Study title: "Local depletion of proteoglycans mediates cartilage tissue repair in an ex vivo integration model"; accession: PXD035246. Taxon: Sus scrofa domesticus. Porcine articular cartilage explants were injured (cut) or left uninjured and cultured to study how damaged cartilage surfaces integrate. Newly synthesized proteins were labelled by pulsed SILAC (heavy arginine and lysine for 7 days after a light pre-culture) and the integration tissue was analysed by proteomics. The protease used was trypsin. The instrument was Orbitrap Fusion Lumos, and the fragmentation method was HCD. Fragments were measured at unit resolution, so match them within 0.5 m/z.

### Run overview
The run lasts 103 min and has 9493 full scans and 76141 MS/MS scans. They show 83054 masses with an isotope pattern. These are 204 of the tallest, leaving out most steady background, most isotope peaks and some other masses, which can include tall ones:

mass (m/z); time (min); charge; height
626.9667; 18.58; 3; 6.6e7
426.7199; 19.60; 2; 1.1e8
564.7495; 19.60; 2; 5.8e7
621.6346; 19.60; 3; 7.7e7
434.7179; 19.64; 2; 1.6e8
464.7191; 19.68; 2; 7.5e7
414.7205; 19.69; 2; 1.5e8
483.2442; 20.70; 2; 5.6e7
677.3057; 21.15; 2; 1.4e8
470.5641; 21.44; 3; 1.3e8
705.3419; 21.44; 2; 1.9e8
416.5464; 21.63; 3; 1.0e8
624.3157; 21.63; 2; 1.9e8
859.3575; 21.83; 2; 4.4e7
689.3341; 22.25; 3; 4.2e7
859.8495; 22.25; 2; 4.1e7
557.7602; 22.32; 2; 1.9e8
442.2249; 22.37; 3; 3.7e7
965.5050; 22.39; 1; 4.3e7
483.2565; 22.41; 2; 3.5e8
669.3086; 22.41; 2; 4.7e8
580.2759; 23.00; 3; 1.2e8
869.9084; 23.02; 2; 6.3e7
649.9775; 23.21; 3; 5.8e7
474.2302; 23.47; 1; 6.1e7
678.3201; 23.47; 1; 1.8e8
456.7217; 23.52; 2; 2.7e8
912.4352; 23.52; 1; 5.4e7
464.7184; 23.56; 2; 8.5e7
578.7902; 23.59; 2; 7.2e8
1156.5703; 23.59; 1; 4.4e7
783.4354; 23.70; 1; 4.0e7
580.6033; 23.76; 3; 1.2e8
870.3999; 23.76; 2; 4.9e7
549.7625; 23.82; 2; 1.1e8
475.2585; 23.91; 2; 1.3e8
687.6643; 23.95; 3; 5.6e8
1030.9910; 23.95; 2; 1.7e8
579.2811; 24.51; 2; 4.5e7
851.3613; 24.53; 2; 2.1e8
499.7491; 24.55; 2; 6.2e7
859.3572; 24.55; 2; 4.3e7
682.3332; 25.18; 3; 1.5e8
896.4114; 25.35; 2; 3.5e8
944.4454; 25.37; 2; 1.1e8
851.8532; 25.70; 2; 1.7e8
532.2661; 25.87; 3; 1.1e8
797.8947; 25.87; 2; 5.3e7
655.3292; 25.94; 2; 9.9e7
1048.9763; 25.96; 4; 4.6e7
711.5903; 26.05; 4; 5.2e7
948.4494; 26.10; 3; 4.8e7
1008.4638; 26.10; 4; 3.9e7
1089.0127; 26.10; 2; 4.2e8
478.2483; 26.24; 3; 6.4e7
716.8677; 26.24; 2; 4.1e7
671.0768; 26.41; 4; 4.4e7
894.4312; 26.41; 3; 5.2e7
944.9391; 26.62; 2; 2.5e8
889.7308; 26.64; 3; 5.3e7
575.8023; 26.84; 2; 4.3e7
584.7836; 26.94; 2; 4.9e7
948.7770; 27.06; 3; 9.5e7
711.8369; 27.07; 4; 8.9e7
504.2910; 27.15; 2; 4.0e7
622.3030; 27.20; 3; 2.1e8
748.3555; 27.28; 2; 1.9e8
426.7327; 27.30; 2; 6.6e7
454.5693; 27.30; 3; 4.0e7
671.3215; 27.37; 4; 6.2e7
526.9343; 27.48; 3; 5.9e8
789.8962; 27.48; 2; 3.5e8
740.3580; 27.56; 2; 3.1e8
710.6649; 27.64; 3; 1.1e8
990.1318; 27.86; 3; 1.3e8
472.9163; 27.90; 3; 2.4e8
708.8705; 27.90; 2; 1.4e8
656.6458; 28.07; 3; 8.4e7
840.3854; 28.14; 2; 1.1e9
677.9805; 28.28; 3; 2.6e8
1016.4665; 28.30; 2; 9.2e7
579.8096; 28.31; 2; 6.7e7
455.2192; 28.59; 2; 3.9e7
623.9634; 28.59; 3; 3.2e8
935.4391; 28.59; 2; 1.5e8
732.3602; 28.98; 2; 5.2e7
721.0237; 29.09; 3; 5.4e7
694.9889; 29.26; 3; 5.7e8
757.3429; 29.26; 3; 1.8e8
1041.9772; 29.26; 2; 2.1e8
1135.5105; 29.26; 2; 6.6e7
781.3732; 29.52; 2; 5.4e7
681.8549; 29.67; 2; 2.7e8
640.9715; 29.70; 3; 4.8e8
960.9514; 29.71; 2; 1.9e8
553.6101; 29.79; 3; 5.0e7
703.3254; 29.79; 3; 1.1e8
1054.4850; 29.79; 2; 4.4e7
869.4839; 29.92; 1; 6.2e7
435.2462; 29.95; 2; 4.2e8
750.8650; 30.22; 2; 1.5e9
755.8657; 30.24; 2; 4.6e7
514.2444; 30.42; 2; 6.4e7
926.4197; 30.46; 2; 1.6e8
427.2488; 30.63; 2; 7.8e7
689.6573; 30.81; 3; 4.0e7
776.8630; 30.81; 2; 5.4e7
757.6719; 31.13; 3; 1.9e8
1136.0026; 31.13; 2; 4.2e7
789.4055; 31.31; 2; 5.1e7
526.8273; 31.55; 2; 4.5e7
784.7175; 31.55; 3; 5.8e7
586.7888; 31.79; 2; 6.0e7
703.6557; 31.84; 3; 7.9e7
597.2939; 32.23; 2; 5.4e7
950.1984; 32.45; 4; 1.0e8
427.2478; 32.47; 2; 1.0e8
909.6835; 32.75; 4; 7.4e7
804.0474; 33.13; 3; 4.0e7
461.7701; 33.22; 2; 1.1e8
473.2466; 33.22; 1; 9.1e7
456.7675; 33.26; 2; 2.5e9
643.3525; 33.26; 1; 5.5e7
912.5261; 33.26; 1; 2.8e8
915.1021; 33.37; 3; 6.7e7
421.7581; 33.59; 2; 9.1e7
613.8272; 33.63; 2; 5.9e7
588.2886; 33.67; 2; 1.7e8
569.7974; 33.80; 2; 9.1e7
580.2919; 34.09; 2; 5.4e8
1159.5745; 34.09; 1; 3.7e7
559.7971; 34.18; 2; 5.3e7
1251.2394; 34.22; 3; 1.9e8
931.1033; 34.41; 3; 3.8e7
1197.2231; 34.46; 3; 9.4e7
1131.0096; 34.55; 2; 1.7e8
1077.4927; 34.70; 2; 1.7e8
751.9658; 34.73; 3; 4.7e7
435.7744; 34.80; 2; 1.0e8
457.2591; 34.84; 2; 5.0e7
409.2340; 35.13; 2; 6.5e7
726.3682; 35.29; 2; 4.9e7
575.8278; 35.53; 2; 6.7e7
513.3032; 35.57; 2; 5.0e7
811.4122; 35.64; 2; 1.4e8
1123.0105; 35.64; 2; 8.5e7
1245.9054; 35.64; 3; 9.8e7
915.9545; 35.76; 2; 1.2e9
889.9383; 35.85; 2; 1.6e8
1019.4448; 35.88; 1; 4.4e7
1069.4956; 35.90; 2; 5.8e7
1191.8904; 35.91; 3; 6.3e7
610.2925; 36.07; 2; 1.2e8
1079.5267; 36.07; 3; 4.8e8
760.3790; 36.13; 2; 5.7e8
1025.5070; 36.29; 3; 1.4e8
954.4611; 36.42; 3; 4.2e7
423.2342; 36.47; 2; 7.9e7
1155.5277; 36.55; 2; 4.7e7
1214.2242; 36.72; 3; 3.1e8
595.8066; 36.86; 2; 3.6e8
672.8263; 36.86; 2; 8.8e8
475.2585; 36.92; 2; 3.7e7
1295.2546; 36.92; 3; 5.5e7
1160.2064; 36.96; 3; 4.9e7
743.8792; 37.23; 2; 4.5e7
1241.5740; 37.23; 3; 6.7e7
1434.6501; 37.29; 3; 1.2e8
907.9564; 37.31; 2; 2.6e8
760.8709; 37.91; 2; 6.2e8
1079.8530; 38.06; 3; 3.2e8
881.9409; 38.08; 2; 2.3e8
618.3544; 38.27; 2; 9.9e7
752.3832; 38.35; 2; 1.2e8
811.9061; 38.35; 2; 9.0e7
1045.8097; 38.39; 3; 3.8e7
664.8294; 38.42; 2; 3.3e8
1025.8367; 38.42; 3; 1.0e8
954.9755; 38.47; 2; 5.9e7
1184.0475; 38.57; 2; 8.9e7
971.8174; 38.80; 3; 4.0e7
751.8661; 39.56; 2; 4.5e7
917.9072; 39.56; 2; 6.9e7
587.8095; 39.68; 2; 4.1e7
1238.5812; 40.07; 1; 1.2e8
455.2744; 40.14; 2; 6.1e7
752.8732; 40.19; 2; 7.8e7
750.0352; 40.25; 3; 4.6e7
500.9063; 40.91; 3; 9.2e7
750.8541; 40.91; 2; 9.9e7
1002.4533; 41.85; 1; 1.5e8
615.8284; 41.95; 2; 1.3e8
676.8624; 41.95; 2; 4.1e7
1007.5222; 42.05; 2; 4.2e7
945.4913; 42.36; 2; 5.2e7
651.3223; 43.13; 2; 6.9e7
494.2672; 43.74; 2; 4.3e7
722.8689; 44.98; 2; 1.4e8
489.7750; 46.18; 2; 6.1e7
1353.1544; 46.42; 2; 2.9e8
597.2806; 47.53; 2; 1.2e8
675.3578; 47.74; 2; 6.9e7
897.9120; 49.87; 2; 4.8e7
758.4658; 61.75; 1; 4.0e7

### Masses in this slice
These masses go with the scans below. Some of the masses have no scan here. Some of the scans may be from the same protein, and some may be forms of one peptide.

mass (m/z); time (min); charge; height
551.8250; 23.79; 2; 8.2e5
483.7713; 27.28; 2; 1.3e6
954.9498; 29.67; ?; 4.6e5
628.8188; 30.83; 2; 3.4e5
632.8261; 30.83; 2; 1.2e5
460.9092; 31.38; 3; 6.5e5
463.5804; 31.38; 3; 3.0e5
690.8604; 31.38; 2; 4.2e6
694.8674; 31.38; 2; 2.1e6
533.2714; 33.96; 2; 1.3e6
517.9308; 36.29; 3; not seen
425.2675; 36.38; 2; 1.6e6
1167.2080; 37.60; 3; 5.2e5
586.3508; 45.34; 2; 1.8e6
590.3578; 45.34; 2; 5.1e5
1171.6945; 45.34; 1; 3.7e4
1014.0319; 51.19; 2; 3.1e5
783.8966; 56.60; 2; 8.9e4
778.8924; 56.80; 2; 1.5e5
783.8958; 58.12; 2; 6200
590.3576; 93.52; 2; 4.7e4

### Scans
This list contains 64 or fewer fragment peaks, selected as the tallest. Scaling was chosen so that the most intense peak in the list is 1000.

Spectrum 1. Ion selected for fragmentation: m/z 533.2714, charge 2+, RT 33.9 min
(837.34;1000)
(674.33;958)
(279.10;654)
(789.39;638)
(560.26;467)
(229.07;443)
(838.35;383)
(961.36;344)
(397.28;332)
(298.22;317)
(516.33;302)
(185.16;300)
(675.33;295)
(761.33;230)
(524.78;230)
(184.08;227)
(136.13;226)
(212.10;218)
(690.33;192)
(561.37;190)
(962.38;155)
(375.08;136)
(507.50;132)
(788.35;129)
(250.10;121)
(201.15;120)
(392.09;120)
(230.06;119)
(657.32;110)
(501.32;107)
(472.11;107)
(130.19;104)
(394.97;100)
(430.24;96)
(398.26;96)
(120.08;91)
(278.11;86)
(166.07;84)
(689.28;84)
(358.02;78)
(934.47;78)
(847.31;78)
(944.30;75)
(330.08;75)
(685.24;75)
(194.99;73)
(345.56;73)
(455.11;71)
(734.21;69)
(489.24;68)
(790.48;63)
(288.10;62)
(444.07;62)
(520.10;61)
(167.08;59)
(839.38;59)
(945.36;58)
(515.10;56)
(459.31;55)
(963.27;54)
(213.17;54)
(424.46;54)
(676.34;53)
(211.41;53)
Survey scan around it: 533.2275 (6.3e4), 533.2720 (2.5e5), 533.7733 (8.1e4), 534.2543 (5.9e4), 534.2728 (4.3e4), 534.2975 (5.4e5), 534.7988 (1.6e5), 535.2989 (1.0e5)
Ions assigned: y1 +R(+10.01) (185.16), y2 +I (298.22), y3 +V (397.28), y4 +Y (560.26), y5 +N (674.33), y6 +Y (837.34), b2 +NN (229.07), b3 +Y (392.09), y5-NH3 (657.32), y7-NH3 (934.47), b2-NH3 (212.10), b3-NH3 (375.08), b4-NH3 (489.24), a2 (201.15), imm(Y) (136.13), y3+i (398.26), y4+i (561.37), y5+i (675.33), y6+i (838.35)
Sequence: NNYNYVIR(+10.01)
How sure: 99%
Source protein: Secreted frizzled-related protein 3 (FRZB, A0A4X1SQG3)

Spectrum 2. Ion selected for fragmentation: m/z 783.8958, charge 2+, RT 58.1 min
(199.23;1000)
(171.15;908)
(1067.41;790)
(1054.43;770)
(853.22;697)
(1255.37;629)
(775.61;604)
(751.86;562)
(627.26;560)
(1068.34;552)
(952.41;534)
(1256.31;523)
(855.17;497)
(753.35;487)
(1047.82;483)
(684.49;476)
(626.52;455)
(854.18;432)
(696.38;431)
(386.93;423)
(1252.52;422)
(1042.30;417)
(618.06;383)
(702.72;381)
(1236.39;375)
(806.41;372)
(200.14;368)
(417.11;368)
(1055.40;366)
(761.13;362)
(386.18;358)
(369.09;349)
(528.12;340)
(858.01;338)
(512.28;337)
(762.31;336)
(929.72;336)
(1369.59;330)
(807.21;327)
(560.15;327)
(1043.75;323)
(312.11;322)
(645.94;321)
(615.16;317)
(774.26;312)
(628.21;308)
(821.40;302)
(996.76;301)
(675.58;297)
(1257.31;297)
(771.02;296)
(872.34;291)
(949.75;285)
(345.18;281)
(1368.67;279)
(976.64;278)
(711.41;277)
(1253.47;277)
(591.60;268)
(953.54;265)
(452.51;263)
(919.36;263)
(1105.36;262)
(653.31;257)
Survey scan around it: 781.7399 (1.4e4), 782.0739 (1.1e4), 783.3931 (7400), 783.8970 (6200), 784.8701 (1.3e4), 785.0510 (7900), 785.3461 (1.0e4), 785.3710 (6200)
Ions assigned: y5 (711.41), y7 +AA (853.22), y8 +V (952.41), y9 +D (1067.41), y11 +GM (1255.37), y12 +I (1368.67), b2 +VV (199.23), b3 +I (312.11), b4 +G (369.09), b6 +MD (615.16), a2 (171.15), y7+i (854.18), y8+i (953.54), y9+i (1068.34), y11+i (1256.31)
Sequence: VVIGMDVAASEFYR(+10.01)
How sure: 99%
Source protein: phosphopyruvate hydratase (ENO1, A0A0B8RSY9)

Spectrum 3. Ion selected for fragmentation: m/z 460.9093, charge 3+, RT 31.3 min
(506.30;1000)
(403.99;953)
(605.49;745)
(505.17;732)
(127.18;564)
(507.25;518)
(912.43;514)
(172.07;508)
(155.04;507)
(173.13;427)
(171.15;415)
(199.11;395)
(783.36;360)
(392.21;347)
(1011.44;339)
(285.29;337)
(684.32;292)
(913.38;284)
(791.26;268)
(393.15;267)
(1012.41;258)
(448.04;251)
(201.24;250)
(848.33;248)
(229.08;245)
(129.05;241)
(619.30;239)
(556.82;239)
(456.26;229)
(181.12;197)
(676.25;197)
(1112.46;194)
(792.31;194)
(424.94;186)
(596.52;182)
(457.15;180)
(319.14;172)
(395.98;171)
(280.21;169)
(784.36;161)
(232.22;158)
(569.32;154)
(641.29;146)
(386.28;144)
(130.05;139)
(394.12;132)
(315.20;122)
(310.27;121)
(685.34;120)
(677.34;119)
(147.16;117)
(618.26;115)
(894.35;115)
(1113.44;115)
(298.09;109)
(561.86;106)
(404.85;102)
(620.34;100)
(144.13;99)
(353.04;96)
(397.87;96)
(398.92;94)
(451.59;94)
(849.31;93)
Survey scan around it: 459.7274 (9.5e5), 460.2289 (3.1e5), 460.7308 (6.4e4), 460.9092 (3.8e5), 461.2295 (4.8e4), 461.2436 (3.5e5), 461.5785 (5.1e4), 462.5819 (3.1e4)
Ions assigned: y1 +K (147.16), y3 +TA (319.14), y4 +H (456.26), y5 +L (569.32), y5²⁺ (285.29), y6 +D (684.32), y7 +V (783.36), y7²⁺ (392.21), y8 +E (912.43), y9 +V (1011.44), y9²⁺ (506.30), y10 +T (1112.46), y10²⁺ (556.82), y11²⁺ +P (605.49), y11³⁺ (403.99), b2 +GN (172.07), b12²⁺ (618.26), y1-H2O (129.05), b2-NH3 (155.04), a2 (144.13), y6³⁺ or y4²⁺ (229.08), y6+i (685.34), y7+i (784.36), y8+i (913.38), y9+i (1012.41), y10+i (1113.44)
Sequence: GNPTVEVDLHTAK
How sure: 99%
Source protein: phosphopyruvate hydratase (ENO1, A0A0B8RSY9)

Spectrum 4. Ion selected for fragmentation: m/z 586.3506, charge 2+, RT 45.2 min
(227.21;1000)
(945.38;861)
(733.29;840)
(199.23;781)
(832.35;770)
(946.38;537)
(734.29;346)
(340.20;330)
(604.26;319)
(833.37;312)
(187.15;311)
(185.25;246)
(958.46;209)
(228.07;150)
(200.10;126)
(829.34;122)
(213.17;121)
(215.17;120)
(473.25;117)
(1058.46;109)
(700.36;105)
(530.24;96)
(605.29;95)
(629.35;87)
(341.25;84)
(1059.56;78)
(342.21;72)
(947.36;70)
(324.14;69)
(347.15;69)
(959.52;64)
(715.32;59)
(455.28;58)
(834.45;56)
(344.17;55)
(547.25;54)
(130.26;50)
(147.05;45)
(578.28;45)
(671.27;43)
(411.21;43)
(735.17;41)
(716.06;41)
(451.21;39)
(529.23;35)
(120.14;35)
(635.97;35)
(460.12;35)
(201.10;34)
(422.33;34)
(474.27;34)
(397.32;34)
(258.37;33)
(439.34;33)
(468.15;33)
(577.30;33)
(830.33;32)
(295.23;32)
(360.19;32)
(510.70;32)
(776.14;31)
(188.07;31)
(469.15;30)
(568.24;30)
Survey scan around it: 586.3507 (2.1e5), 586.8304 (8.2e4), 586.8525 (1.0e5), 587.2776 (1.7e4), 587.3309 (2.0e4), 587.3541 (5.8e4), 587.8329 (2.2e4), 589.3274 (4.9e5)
Ions assigned: y1 +K (147.05), y3 +AE (347.15), y4 +I (460.12), y5 +S (547.25), y6 +G (604.26), y7 +E (733.29), y8 +V (832.35), y9 +L (945.38), y9²⁺ (473.25), y10 +L (1058.46), b2 +LL (227.21), b3 +L (340.20), b4 +V (439.34), b5 +E (568.24), y5-H2O (529.23), y7-H2O (715.32), a2 (199.23), a4 (411.21), y5-NH3 or y10²⁺ (530.24), parent-H2O²⁺ (577.30), y6+i (605.29), y7+i (734.29), y8+i (833.37), y9+i (946.38), y10+i (1059.56)
Sequence: LLLVEGSIAEK
How sure: 99%
Source protein: Secreted frizzled-related protein 3 (FRZB, A0A4X1SQG3)

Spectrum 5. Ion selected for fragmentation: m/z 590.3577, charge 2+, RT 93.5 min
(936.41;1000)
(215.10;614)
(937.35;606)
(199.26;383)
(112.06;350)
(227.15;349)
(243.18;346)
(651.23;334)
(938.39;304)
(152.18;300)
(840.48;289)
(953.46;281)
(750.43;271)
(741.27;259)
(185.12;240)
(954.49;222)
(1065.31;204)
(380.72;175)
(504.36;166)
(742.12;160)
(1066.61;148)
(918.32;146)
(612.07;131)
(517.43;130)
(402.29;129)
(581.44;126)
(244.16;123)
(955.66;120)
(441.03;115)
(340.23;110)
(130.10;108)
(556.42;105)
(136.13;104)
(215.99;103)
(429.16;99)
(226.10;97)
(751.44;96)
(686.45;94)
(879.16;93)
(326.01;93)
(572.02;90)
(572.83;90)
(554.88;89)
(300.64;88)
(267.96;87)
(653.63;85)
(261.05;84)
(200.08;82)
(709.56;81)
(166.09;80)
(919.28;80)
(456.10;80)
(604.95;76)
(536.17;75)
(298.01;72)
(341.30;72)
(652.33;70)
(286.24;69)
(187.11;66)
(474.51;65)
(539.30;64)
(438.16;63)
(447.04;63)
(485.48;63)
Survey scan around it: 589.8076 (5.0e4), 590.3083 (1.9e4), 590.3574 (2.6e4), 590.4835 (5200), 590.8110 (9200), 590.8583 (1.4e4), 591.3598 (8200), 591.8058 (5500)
Compared with scan 4, this peptide measures about 8.01 Da heavier. Shared peaks include that scan's b2 and b3. Shifted by that mass: scan 4's y6 to 612.07, y7 to 741.27, y8 to 840.48, y9 to 953.46, y10 to 1066.61.
Ions assigned: y6 (612.07), y7 +E (741.27), y8 +V (840.48), y9 +L (953.46), y10 +L (1066.61), b2 +LL (227.15), b3 +L (340.23), a2 (199.26), parent-H2O²⁺ (581.44), y7+i (742.12)
Sequence: LLLVEGSIAEK(+8.01)
How sure: 99%
Source protein: Secreted frizzled-related protein 3 (FRZB, A0A4X1SQG3)

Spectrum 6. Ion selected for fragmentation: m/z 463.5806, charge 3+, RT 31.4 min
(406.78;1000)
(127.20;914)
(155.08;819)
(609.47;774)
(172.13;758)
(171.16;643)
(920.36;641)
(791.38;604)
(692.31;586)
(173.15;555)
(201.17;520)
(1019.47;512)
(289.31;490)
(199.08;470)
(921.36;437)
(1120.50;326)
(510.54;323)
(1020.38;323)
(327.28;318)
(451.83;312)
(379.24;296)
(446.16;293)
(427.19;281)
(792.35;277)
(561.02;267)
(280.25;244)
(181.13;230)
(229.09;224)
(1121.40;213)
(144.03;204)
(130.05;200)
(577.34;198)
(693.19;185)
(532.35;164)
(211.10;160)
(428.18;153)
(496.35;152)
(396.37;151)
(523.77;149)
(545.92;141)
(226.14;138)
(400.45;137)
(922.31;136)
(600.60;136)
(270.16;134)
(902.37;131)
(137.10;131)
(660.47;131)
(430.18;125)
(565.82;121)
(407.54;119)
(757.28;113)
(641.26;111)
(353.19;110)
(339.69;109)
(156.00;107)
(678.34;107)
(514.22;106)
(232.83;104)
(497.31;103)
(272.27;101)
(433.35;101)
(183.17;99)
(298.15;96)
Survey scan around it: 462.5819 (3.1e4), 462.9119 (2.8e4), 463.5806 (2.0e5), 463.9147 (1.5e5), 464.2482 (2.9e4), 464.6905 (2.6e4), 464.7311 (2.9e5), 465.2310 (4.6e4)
Relative to scan 3, the neutral mass is about 8.01 Da heavier. The peaks in common include scan 3's b2. Shifted by that mass, divided by the ion's charge: scan 3's y1 to 155.08, y3 to 327.28, y5 to 577.34, y5²⁺ to 289.31, y6 to 692.31.
Ions assigned: y1 +K(+8.01) (155.08), y2 +A (226.14), y3 +T (327.28), y5 +LH (577.34), y5²⁺ (289.31), y6 +D (692.31), y7 +V (791.38), y7²⁺ (396.37), y8 +E (920.36), y9 +V (1019.47), y9²⁺ (510.54), y10 +T (1120.50), y10²⁺ (561.02), y11²⁺ +P (609.47), b2 +GN (172.13), b8²⁺ (406.78), y1-H2O (137.10), y4-H2O (446.16), y8-H2O (902.37), a2 (144.03), y6+i (693.19), y7+i (792.35), y8+i (921.36), y9+i (1020.38), y10+i (1121.40)
Sequence: GNPTVEVDLHTAK(+8.01)
How sure: 99%
Source protein: phosphopyruvate hydratase (ENO1, A0A0B8RSY9)

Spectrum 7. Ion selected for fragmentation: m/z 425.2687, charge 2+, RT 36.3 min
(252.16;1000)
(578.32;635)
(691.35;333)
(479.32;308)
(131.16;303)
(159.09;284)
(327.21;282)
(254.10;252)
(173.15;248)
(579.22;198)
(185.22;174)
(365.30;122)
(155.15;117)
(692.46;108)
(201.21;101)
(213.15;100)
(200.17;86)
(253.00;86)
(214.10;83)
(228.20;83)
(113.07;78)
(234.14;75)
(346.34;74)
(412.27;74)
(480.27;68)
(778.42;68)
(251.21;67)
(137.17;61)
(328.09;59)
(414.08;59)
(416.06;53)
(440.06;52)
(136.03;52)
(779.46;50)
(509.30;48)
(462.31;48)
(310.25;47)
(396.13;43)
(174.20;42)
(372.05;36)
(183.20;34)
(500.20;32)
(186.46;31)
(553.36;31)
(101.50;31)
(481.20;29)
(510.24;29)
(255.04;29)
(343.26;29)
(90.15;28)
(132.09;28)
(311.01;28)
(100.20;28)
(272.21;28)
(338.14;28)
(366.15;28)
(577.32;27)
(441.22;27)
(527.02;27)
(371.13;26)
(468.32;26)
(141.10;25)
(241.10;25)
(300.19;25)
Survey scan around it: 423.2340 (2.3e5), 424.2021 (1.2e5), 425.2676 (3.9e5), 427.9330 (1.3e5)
Ions assigned: y1 +K(+8.01) (155.15), y2 +P (252.16), y3 +I (365.30), y4 +N (479.32), y5 +V (578.32), y6 +L (691.35), y7 +S (778.42), b2 +AS (159.09), b3 +L (272.21), y1-H2O (137.17), y2-H2O (234.14), y4-NH3 (462.31), b2-H2O (141.10), b3-H2O (254.10), b5-NH3 (468.32), a2 (131.16), a4 (343.26), y3+i (366.15), y4+i (480.27), y5+i (579.22), y6+i (692.46)
Sequence: ASLVNIPK(+8.01)
How sure: 99%
Source protein: Secreted frizzled-related protein 3 (FRZB, A0A4X1SQG3)

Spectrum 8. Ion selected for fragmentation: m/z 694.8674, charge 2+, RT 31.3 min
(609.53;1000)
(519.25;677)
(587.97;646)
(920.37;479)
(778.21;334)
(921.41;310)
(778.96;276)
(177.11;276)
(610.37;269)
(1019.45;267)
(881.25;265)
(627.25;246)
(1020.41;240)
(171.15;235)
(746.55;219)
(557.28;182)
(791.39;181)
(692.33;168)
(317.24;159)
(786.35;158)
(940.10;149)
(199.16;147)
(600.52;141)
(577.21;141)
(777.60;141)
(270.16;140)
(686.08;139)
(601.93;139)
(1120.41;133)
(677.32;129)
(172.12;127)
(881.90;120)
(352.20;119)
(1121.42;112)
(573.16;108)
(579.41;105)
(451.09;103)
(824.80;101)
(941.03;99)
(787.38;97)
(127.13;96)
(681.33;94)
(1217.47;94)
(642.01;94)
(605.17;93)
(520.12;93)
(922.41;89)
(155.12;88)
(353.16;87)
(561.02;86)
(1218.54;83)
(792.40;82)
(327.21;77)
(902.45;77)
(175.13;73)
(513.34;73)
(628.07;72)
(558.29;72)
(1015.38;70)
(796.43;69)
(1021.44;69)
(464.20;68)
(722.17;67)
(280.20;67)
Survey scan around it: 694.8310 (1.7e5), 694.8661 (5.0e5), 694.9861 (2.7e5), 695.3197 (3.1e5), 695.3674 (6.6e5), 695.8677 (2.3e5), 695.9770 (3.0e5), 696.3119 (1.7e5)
Same neutral mass as scan 6, in a different charge state and at about the same time. Shared peaks include scan 6's y3, y5, y6, y7, y8, y9, y10 and y11²⁺.
Ions assigned: y1 +K(+8.01) (155.12), y3 +TA (327.21), y4 +H (464.20), y5 +L (577.21), y6 +D (692.33), y7 +V (791.39), y8 +E (920.37), y9 +V (1019.45), y10 +T (1120.41), y11²⁺ +P (609.53), y8-H2O (902.45), b5-H2O (451.09), y11 or b12-NH3 (1217.47), y7+i (792.40), y8+i (921.41), y10+i (1121.42)
Sequence: GNPTVEVDLHTAK(+8.01)
How sure: 99%
Source protein: phosphopyruvate hydratase (ENO1, A0A0B8RSY9)

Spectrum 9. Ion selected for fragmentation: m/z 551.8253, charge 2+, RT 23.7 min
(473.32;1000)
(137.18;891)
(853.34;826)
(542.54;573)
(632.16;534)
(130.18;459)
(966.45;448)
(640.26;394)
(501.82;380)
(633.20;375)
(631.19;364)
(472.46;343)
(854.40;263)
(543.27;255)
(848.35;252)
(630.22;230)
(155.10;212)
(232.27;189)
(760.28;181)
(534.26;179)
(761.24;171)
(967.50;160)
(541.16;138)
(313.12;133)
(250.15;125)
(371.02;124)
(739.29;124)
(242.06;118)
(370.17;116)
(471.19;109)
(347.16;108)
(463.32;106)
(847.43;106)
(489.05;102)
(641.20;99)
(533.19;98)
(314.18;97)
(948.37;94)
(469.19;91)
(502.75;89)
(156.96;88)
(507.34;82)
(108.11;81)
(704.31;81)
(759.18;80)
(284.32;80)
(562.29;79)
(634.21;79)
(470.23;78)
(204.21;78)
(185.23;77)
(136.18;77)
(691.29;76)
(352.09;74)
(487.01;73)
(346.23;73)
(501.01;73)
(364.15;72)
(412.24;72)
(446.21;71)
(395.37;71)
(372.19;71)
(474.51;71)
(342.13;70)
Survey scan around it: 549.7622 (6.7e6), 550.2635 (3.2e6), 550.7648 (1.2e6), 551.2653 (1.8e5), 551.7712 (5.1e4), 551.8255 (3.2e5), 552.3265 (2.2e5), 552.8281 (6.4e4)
Ions assigned: y1 +K(+8.01) (155.10), y3 +QE (412.24), y4 +E (541.16), y5 +V (640.26), y6 +V (739.29), y6²⁺ (370.17), y7 +N (853.34), y8 +L (966.45), b2 +K(+8.01)L (250.15), b3 +N (364.15), b4 +V (463.32), b5 +V (562.29), b6 +E (691.29), b8 +QE (948.37), b3-H2O (346.23), b3-NH3 (347.16), b4-NH3 (446.21), parent-H2O²⁺ (542.54), y5+i (641.20), y7+i (854.40), y8+i (967.50)
Sequence: K(+8.01)LNVVEQEK(+8.01)
How sure: 99%
Source protein: phosphopyruvate hydratase (ENO1, A0A0B8RSY9)

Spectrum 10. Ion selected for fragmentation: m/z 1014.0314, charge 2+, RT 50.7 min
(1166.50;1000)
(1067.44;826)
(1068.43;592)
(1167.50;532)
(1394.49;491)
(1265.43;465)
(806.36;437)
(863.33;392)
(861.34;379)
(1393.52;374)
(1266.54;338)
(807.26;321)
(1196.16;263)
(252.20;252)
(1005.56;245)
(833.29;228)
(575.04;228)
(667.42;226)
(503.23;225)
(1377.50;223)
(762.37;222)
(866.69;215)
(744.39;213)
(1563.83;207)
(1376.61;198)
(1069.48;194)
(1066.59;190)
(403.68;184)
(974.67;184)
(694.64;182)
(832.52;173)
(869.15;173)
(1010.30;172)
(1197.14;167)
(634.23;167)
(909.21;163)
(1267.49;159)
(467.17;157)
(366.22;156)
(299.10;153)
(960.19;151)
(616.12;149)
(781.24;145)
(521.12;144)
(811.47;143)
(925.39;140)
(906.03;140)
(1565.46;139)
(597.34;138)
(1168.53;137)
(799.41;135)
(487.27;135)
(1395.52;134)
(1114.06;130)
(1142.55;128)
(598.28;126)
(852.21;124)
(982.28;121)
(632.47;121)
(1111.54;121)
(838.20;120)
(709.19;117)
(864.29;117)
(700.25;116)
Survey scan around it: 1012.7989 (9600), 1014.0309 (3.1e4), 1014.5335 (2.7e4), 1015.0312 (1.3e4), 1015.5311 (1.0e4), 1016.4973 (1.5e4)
Ions assigned: y2 +PK(+8.01) (252.20), y3 +N (366.22), y4 +T (467.17), y6 +TV (667.42), y9 +DDL (1010.30), y10 +G (1067.44), y11 +V (1166.50), y12 +V (1265.43), y13 +Q (1393.52), y15 +GI (1563.83), b6 (521.12), b7 +I (634.23), b8 +Q (762.37), b9 +V (861.34), y13-NH3 (1376.61), b6-H2O (503.23), b7-H2O (616.12), b8-H2O (744.39), a9 (833.29), y10+i (1068.43), y11+i (1167.50), y12+i (1266.54)
Sequence: FTGSAGIQVVGDDLTVTNPK(+8.01)
How sure: 99%
Source protein: phosphopyruvate hydratase (ENO1, A0A0B8RSY9)

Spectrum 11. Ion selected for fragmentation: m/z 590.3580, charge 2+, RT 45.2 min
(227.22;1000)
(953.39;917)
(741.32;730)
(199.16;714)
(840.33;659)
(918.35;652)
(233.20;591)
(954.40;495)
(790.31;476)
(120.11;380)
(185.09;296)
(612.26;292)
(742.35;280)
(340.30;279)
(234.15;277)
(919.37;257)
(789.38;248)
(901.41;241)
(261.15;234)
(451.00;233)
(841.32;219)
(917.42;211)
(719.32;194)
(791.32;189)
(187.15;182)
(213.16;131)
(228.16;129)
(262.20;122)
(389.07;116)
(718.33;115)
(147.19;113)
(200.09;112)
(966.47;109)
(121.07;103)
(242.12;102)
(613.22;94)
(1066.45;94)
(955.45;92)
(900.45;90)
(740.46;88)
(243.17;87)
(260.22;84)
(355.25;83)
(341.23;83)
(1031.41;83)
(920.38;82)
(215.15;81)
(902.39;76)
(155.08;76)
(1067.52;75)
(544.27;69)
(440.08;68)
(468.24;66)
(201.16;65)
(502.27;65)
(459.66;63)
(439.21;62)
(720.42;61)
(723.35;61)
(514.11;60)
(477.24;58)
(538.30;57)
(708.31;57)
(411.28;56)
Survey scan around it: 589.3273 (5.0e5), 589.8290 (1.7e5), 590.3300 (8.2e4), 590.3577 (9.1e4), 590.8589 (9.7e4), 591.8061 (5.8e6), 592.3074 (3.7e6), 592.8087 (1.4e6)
The same precursor as scan 5, but 48 min earlier. The peaks in common include that scan's b2, b3, y6, y7, y8, y9 and y10.
Ions assigned: y1 +K(+8.01) (155.08), y3 +AE (355.25), y4 +I (468.24), y6 +GS (612.26), y7 +E (741.32), y8 +V (840.33), y9 +L (953.39), y9²⁺ (477.24), y10 +L (1066.45), b2 +LL (227.22), b3 +L (340.30), b4 +V (439.21), y5-NH3 (538.30), y7-H2O (723.35), a2 (199.16), a4 (411.28), y6+i (613.22), y7+i (742.35), y8+i (841.32), y9+i (954.40), y10+i (1067.52)
Sequence: LLLVEGSIAEK(+8.01)
How sure: 99%
Source protein: Secreted frizzled-related protein 3 (FRZB, A0A4X1SQG3)

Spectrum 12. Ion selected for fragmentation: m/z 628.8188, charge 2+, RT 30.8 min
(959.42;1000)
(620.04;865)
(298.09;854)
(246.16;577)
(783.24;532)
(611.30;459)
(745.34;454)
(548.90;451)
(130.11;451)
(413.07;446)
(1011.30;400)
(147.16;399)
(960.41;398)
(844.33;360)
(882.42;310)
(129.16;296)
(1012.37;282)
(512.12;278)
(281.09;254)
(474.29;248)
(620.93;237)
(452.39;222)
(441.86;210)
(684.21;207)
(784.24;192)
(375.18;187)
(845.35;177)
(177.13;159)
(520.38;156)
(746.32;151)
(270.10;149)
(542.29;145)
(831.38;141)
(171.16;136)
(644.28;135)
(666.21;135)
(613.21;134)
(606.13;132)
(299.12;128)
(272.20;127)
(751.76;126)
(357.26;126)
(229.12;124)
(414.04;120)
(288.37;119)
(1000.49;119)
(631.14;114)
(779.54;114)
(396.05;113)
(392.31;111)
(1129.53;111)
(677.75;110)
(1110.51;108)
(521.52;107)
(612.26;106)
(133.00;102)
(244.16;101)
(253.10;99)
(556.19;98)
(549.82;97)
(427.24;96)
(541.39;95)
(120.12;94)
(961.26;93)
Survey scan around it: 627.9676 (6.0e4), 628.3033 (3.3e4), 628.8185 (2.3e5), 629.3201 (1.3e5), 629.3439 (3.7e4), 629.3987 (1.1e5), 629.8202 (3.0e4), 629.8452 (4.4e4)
Ions assigned: y1 +K (147.16), y2 +V (246.16), y3 +E (375.18), y4 +V (474.29), y6 +AV (644.28), y7 +T (745.34), y8 +V (844.33), y9 +D (959.42), y10²⁺ +H (548.90), b2 +C(+57.02)H (298.09), b3 +D (413.07), b4 +V (512.12), b5 +T (613.21), b6 +A (684.21), b7 +V (783.24), b8 +V (882.42), b9 +E (1011.30), b10 +V (1110.51), y2-NH3 (229.12), b6-H2O (666.21), a1 (133.00), a2 (270.10), parent-H2O²⁺ (620.04), b3+i (414.04), y7+i (746.32), b7+i (784.24), y8+i (845.35), y9+i (960.41), b9+i (1012.37)
Sequence: C(+57.02)HDVTAVVEVK
How sure: 99%
Source protein: Secreted frizzled-related protein 3 (FRZB, A0A4X1SQG3)

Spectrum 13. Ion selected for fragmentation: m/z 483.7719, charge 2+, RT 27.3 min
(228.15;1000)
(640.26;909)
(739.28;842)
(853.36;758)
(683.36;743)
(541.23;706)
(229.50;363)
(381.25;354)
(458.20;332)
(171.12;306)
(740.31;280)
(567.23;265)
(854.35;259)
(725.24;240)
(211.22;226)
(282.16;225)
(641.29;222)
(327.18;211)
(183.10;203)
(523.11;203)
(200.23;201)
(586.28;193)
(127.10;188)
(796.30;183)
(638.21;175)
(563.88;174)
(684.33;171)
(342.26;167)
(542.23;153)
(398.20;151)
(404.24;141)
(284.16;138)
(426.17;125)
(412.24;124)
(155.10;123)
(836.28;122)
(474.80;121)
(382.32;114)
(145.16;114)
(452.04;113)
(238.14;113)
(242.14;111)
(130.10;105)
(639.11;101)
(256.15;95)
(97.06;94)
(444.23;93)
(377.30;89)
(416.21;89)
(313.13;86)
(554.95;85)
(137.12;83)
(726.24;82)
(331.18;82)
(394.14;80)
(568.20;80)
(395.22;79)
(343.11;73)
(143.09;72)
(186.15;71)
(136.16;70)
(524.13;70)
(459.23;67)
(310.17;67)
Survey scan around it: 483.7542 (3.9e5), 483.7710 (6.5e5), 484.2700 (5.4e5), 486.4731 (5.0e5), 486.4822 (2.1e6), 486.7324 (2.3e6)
Compared with scan 9, the neutral mass is about 136.11 Da lighter. The peaks in common include scan 9's y1, y3, y4, y5, y6 and y7. Shifted by that mass: scan 9's b3 to 228.15 (b2 here), b4 to 327.18 (b3 here), b5 to 426.17 (b4 here).
Ions assigned: y1 +K(+8.01) (155.10), y2 +E (284.16), y3 +Q (412.24), y4 +E (541.23), y5 +V (640.26), y6 +V (739.28), y7 +N (853.36), b2 +LN (228.15), b3 +V (327.18), b4 +V (426.17), b6 +EQ (683.36), y1-H2O (137.12), y3-H2O (394.14), b3-NH3 (310.17), parent-H2O²⁺ (474.80), y4+i (542.23), y5+i (641.29), b6+i (684.33), y6+i (740.31), y7+i (854.35)
Sequence: LNVVEQEK(+8.01)
How sure: 99%
Source protein: phosphopyruvate hydratase (ENO1, A0A0B8RSY9)

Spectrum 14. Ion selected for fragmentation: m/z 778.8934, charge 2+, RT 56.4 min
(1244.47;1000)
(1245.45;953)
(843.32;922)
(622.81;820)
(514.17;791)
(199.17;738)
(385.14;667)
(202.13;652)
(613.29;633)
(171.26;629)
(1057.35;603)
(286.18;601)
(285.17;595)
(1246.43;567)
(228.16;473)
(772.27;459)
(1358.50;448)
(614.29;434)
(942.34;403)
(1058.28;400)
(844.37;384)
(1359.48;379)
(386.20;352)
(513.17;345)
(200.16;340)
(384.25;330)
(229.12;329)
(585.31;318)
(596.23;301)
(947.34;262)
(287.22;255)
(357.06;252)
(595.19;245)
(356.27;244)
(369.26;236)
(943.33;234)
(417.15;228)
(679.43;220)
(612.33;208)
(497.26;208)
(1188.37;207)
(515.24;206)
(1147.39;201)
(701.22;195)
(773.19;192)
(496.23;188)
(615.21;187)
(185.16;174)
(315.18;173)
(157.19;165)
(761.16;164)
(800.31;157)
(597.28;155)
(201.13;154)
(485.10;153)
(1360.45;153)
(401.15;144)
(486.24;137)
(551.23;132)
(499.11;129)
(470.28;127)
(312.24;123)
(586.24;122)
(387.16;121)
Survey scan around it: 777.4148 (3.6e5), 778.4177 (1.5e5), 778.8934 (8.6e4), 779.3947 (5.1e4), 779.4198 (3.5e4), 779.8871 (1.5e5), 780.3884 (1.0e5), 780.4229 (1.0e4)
Compared with scan 2, this peptide measures about 10.00 Da lighter. The peaks in common include that scan's b2, b3, b4 and b6. Shifted by that mass: scan 2's y5 to 701.22, y7 to 843.32, y8 to 942.34, y9 to 1057.35, y11 to 1245.45.
Ions assigned: y3 +FYR (485.10), y5 +SE (701.22), y6 +A (772.27), y7 +A (843.32), y8 +V (942.34), y9 +D (1057.35), y10 +M (1188.37), y10²⁺ (595.19), y11 +G (1245.45), y12 +I (1358.50), b2 +VV (199.17), b3 +I (312.24), b4 +G (369.26), b6 +MD (615.21), y6+i (773.19), y7+i (844.37), y9+i (1058.28), y11+i (1246.43), y12+i (1359.48)
Sequence: VVIGMDVAASEFYR
How sure: 99%
Source protein: phosphopyruvate hydratase (ENO1, A0A0B8RSY9)

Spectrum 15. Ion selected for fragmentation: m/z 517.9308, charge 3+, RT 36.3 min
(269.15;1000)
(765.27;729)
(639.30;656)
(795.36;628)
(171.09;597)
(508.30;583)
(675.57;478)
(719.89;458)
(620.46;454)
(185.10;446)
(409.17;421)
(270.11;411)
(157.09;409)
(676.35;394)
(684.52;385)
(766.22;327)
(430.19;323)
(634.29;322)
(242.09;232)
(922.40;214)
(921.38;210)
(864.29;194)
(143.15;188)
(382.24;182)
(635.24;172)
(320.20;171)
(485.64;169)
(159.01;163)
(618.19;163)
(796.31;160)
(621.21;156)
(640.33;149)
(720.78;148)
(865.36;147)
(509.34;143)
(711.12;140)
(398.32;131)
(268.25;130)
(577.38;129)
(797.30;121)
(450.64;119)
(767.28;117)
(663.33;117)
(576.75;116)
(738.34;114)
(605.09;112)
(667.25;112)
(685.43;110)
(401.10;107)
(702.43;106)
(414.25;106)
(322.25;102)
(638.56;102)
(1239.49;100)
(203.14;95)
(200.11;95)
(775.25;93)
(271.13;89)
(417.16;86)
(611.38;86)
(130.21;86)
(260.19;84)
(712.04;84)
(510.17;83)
Ions assigned: y2 +HR(+10.01) (322.25), y3 +S (409.17), y4 +V (508.30), y5 +M (639.30), y5²⁺ (320.20), y6 +V (738.34), y7 +G (795.36), y7²⁺ (398.32), y10²⁺ +NGW (576.75), y11 +S (1239.49), y11²⁺ (620.46), y13²⁺ +AQ (719.89), y11-H2O²⁺ (611.38), b4-H2O (382.24), a2 (157.09), y1 or b2 (185.10), y12²⁺ or b13²⁺ (684.52), imm(W) (159.01), y4+i (509.34), y5+i (640.33), y7+i (796.31)
Sequence: LAQSNGWGVMVSHR(+10.01)
How sure: 99%
Source protein: phosphopyruvate hydratase (ENO1, A0A0B8RSY9)

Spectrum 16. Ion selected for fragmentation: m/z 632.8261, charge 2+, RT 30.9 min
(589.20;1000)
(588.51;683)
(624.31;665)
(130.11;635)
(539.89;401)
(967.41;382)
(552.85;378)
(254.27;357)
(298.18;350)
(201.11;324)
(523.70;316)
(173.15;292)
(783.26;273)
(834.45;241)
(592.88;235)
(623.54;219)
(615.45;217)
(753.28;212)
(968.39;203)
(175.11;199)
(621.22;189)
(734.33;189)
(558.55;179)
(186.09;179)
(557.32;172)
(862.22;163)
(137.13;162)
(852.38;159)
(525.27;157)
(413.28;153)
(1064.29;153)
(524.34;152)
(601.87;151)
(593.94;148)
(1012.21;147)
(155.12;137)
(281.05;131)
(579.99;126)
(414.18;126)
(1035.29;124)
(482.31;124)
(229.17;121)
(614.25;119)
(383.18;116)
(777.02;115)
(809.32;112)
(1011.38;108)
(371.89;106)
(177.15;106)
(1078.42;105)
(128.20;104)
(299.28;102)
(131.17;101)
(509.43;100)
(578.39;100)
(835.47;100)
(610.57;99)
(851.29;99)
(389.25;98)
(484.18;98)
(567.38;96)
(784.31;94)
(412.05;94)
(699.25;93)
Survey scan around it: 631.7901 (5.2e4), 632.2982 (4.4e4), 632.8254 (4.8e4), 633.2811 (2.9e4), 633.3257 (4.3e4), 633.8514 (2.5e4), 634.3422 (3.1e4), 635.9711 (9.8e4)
Compared with scan 12, this peptide measures about 8.01 Da heavier. The peaks in common include scan 12's b2, b7 and b9. Moved by the same mass: that scan's y1 to 155.12, y2 to 254.27, y3 to 383.18, y4 to 482.31, y7 to 753.28.
Ions assigned: y1 +K(+8.01) (155.12), y2 +V (254.27), y3 +E (383.18), y4 +V (482.31), y7 +TAV (753.28), y8 +V (852.38), y9 +D (967.41), y10²⁺ +H (552.85), b2 +C(+57.02)H (298.18), b7 (783.26), b9 +VE (1011.38), y1-H2O (137.13), y8-H2O (834.45), a4 or y9²⁺ (484.18), b7+i (784.31), y8-H2O+i (835.47), y9+i (968.39)
Sequence: C(+57.02)HDVTAVVEVK(+8.01)
How sure: 99%
Source protein: Secreted frizzled-related protein 3 (FRZB, A0A4X1SQG3)

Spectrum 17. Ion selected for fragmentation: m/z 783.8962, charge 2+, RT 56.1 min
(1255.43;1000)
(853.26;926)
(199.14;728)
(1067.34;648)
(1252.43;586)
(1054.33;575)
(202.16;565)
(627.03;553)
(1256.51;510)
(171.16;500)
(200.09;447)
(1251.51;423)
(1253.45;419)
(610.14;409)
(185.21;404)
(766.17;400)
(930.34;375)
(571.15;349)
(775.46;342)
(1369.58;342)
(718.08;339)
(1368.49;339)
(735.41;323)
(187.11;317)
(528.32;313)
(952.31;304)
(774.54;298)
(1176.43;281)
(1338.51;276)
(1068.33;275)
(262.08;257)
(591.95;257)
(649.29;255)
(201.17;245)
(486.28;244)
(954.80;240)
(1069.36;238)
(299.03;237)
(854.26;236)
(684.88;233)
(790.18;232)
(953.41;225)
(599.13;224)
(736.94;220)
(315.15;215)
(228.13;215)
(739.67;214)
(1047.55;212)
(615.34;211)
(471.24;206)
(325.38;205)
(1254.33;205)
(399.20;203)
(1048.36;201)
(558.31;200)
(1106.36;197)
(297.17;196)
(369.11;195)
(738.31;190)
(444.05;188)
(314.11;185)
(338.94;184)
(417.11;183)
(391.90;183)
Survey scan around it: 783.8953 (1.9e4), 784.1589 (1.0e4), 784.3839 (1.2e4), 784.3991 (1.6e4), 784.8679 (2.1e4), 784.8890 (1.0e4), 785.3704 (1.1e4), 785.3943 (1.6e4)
The same precursor as scan 2, but 2 min earlier. Shared peaks include that scan's b2, b4, b6, y7, y8, y9, y11 and y12.
Ions assigned: y7 (853.26), y8 +V (952.31), y9 +D (1067.34), y11 +GM (1255.43), y12 +I (1368.49), y12²⁺ (684.88), b2 +VV (199.14), b4 +IG (369.11), b6 +MD (615.34), a2 (171.16), y7+i (854.26), y8+i (953.41), y9+i (1068.33), y11+i (1256.51), y12+i (1369.58)
Sequence: VVIGMDVAASEFYR(+10.01)
How sure: 99%
Source protein: phosphopyruvate hydratase (ENO1, A0A0B8RSY9)

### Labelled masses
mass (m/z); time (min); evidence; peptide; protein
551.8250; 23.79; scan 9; K(+8.01)LNVVEQEK(+8.01); ENO1
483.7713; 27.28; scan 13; LNVVEQEK(+8.01); ENO1
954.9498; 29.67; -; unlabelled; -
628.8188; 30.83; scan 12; C(+57.02)HDVTAVVEVK; FRZB
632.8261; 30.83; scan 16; C(+57.02)HDVTAVVEVK(+8.01); FRZB
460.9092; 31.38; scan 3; GNPTVEVDLHTAK; ENO1
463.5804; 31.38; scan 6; GNPTVEVDLHTAK(+8.01); ENO1
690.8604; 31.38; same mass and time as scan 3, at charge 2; GNPTVEVDLHTAK; ENO1
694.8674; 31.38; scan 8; GNPTVEVDLHTAK(+8.01); ENO1
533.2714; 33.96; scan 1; NNYNYVIR(+10.01); FRZB
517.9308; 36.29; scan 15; LAQSNGWGVMVSHR(+10.01); ENO1
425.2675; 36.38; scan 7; ASLVNIPK(+8.01); FRZB
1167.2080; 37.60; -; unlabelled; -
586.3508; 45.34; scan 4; LLLVEGSIAEK; FRZB
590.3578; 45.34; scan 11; LLLVEGSIAEK(+8.01); FRZB
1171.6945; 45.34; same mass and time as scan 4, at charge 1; LLLVEGSIAEK; FRZB
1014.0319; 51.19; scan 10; FTGSAGIQVVGDDLTVTNPK(+8.01); ENO1
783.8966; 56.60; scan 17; VVIGMDVAASEFYR(+10.01); ENO1
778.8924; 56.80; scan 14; VVIGMDVAASEFYR; ENO1
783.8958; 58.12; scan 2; VVIGMDVAASEFYR(+10.01); ENO1
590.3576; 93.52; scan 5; LLLVEGSIAEK(+8.01); FRZB

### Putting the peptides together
- Scans 1, 4, 5, 7, 11, 12 and 16: 4 peptides of Secreted frizzled-related protein 3 (FRZB, A0A4X1SQG3). These scans cover residues 193-200, 210-220, 225-232 and 267-277 of its 325 residues.
- Scans 2, 3, 6, 8, 9, 10, 13, 14, 15 and 17: 6 peptides of phosphopyruvate hydratase (ENO1, A0A0B8RSY9). These scans cover residues 16-28, 81-89, 240-253, 307-326 and 359-372 of its 434 residues.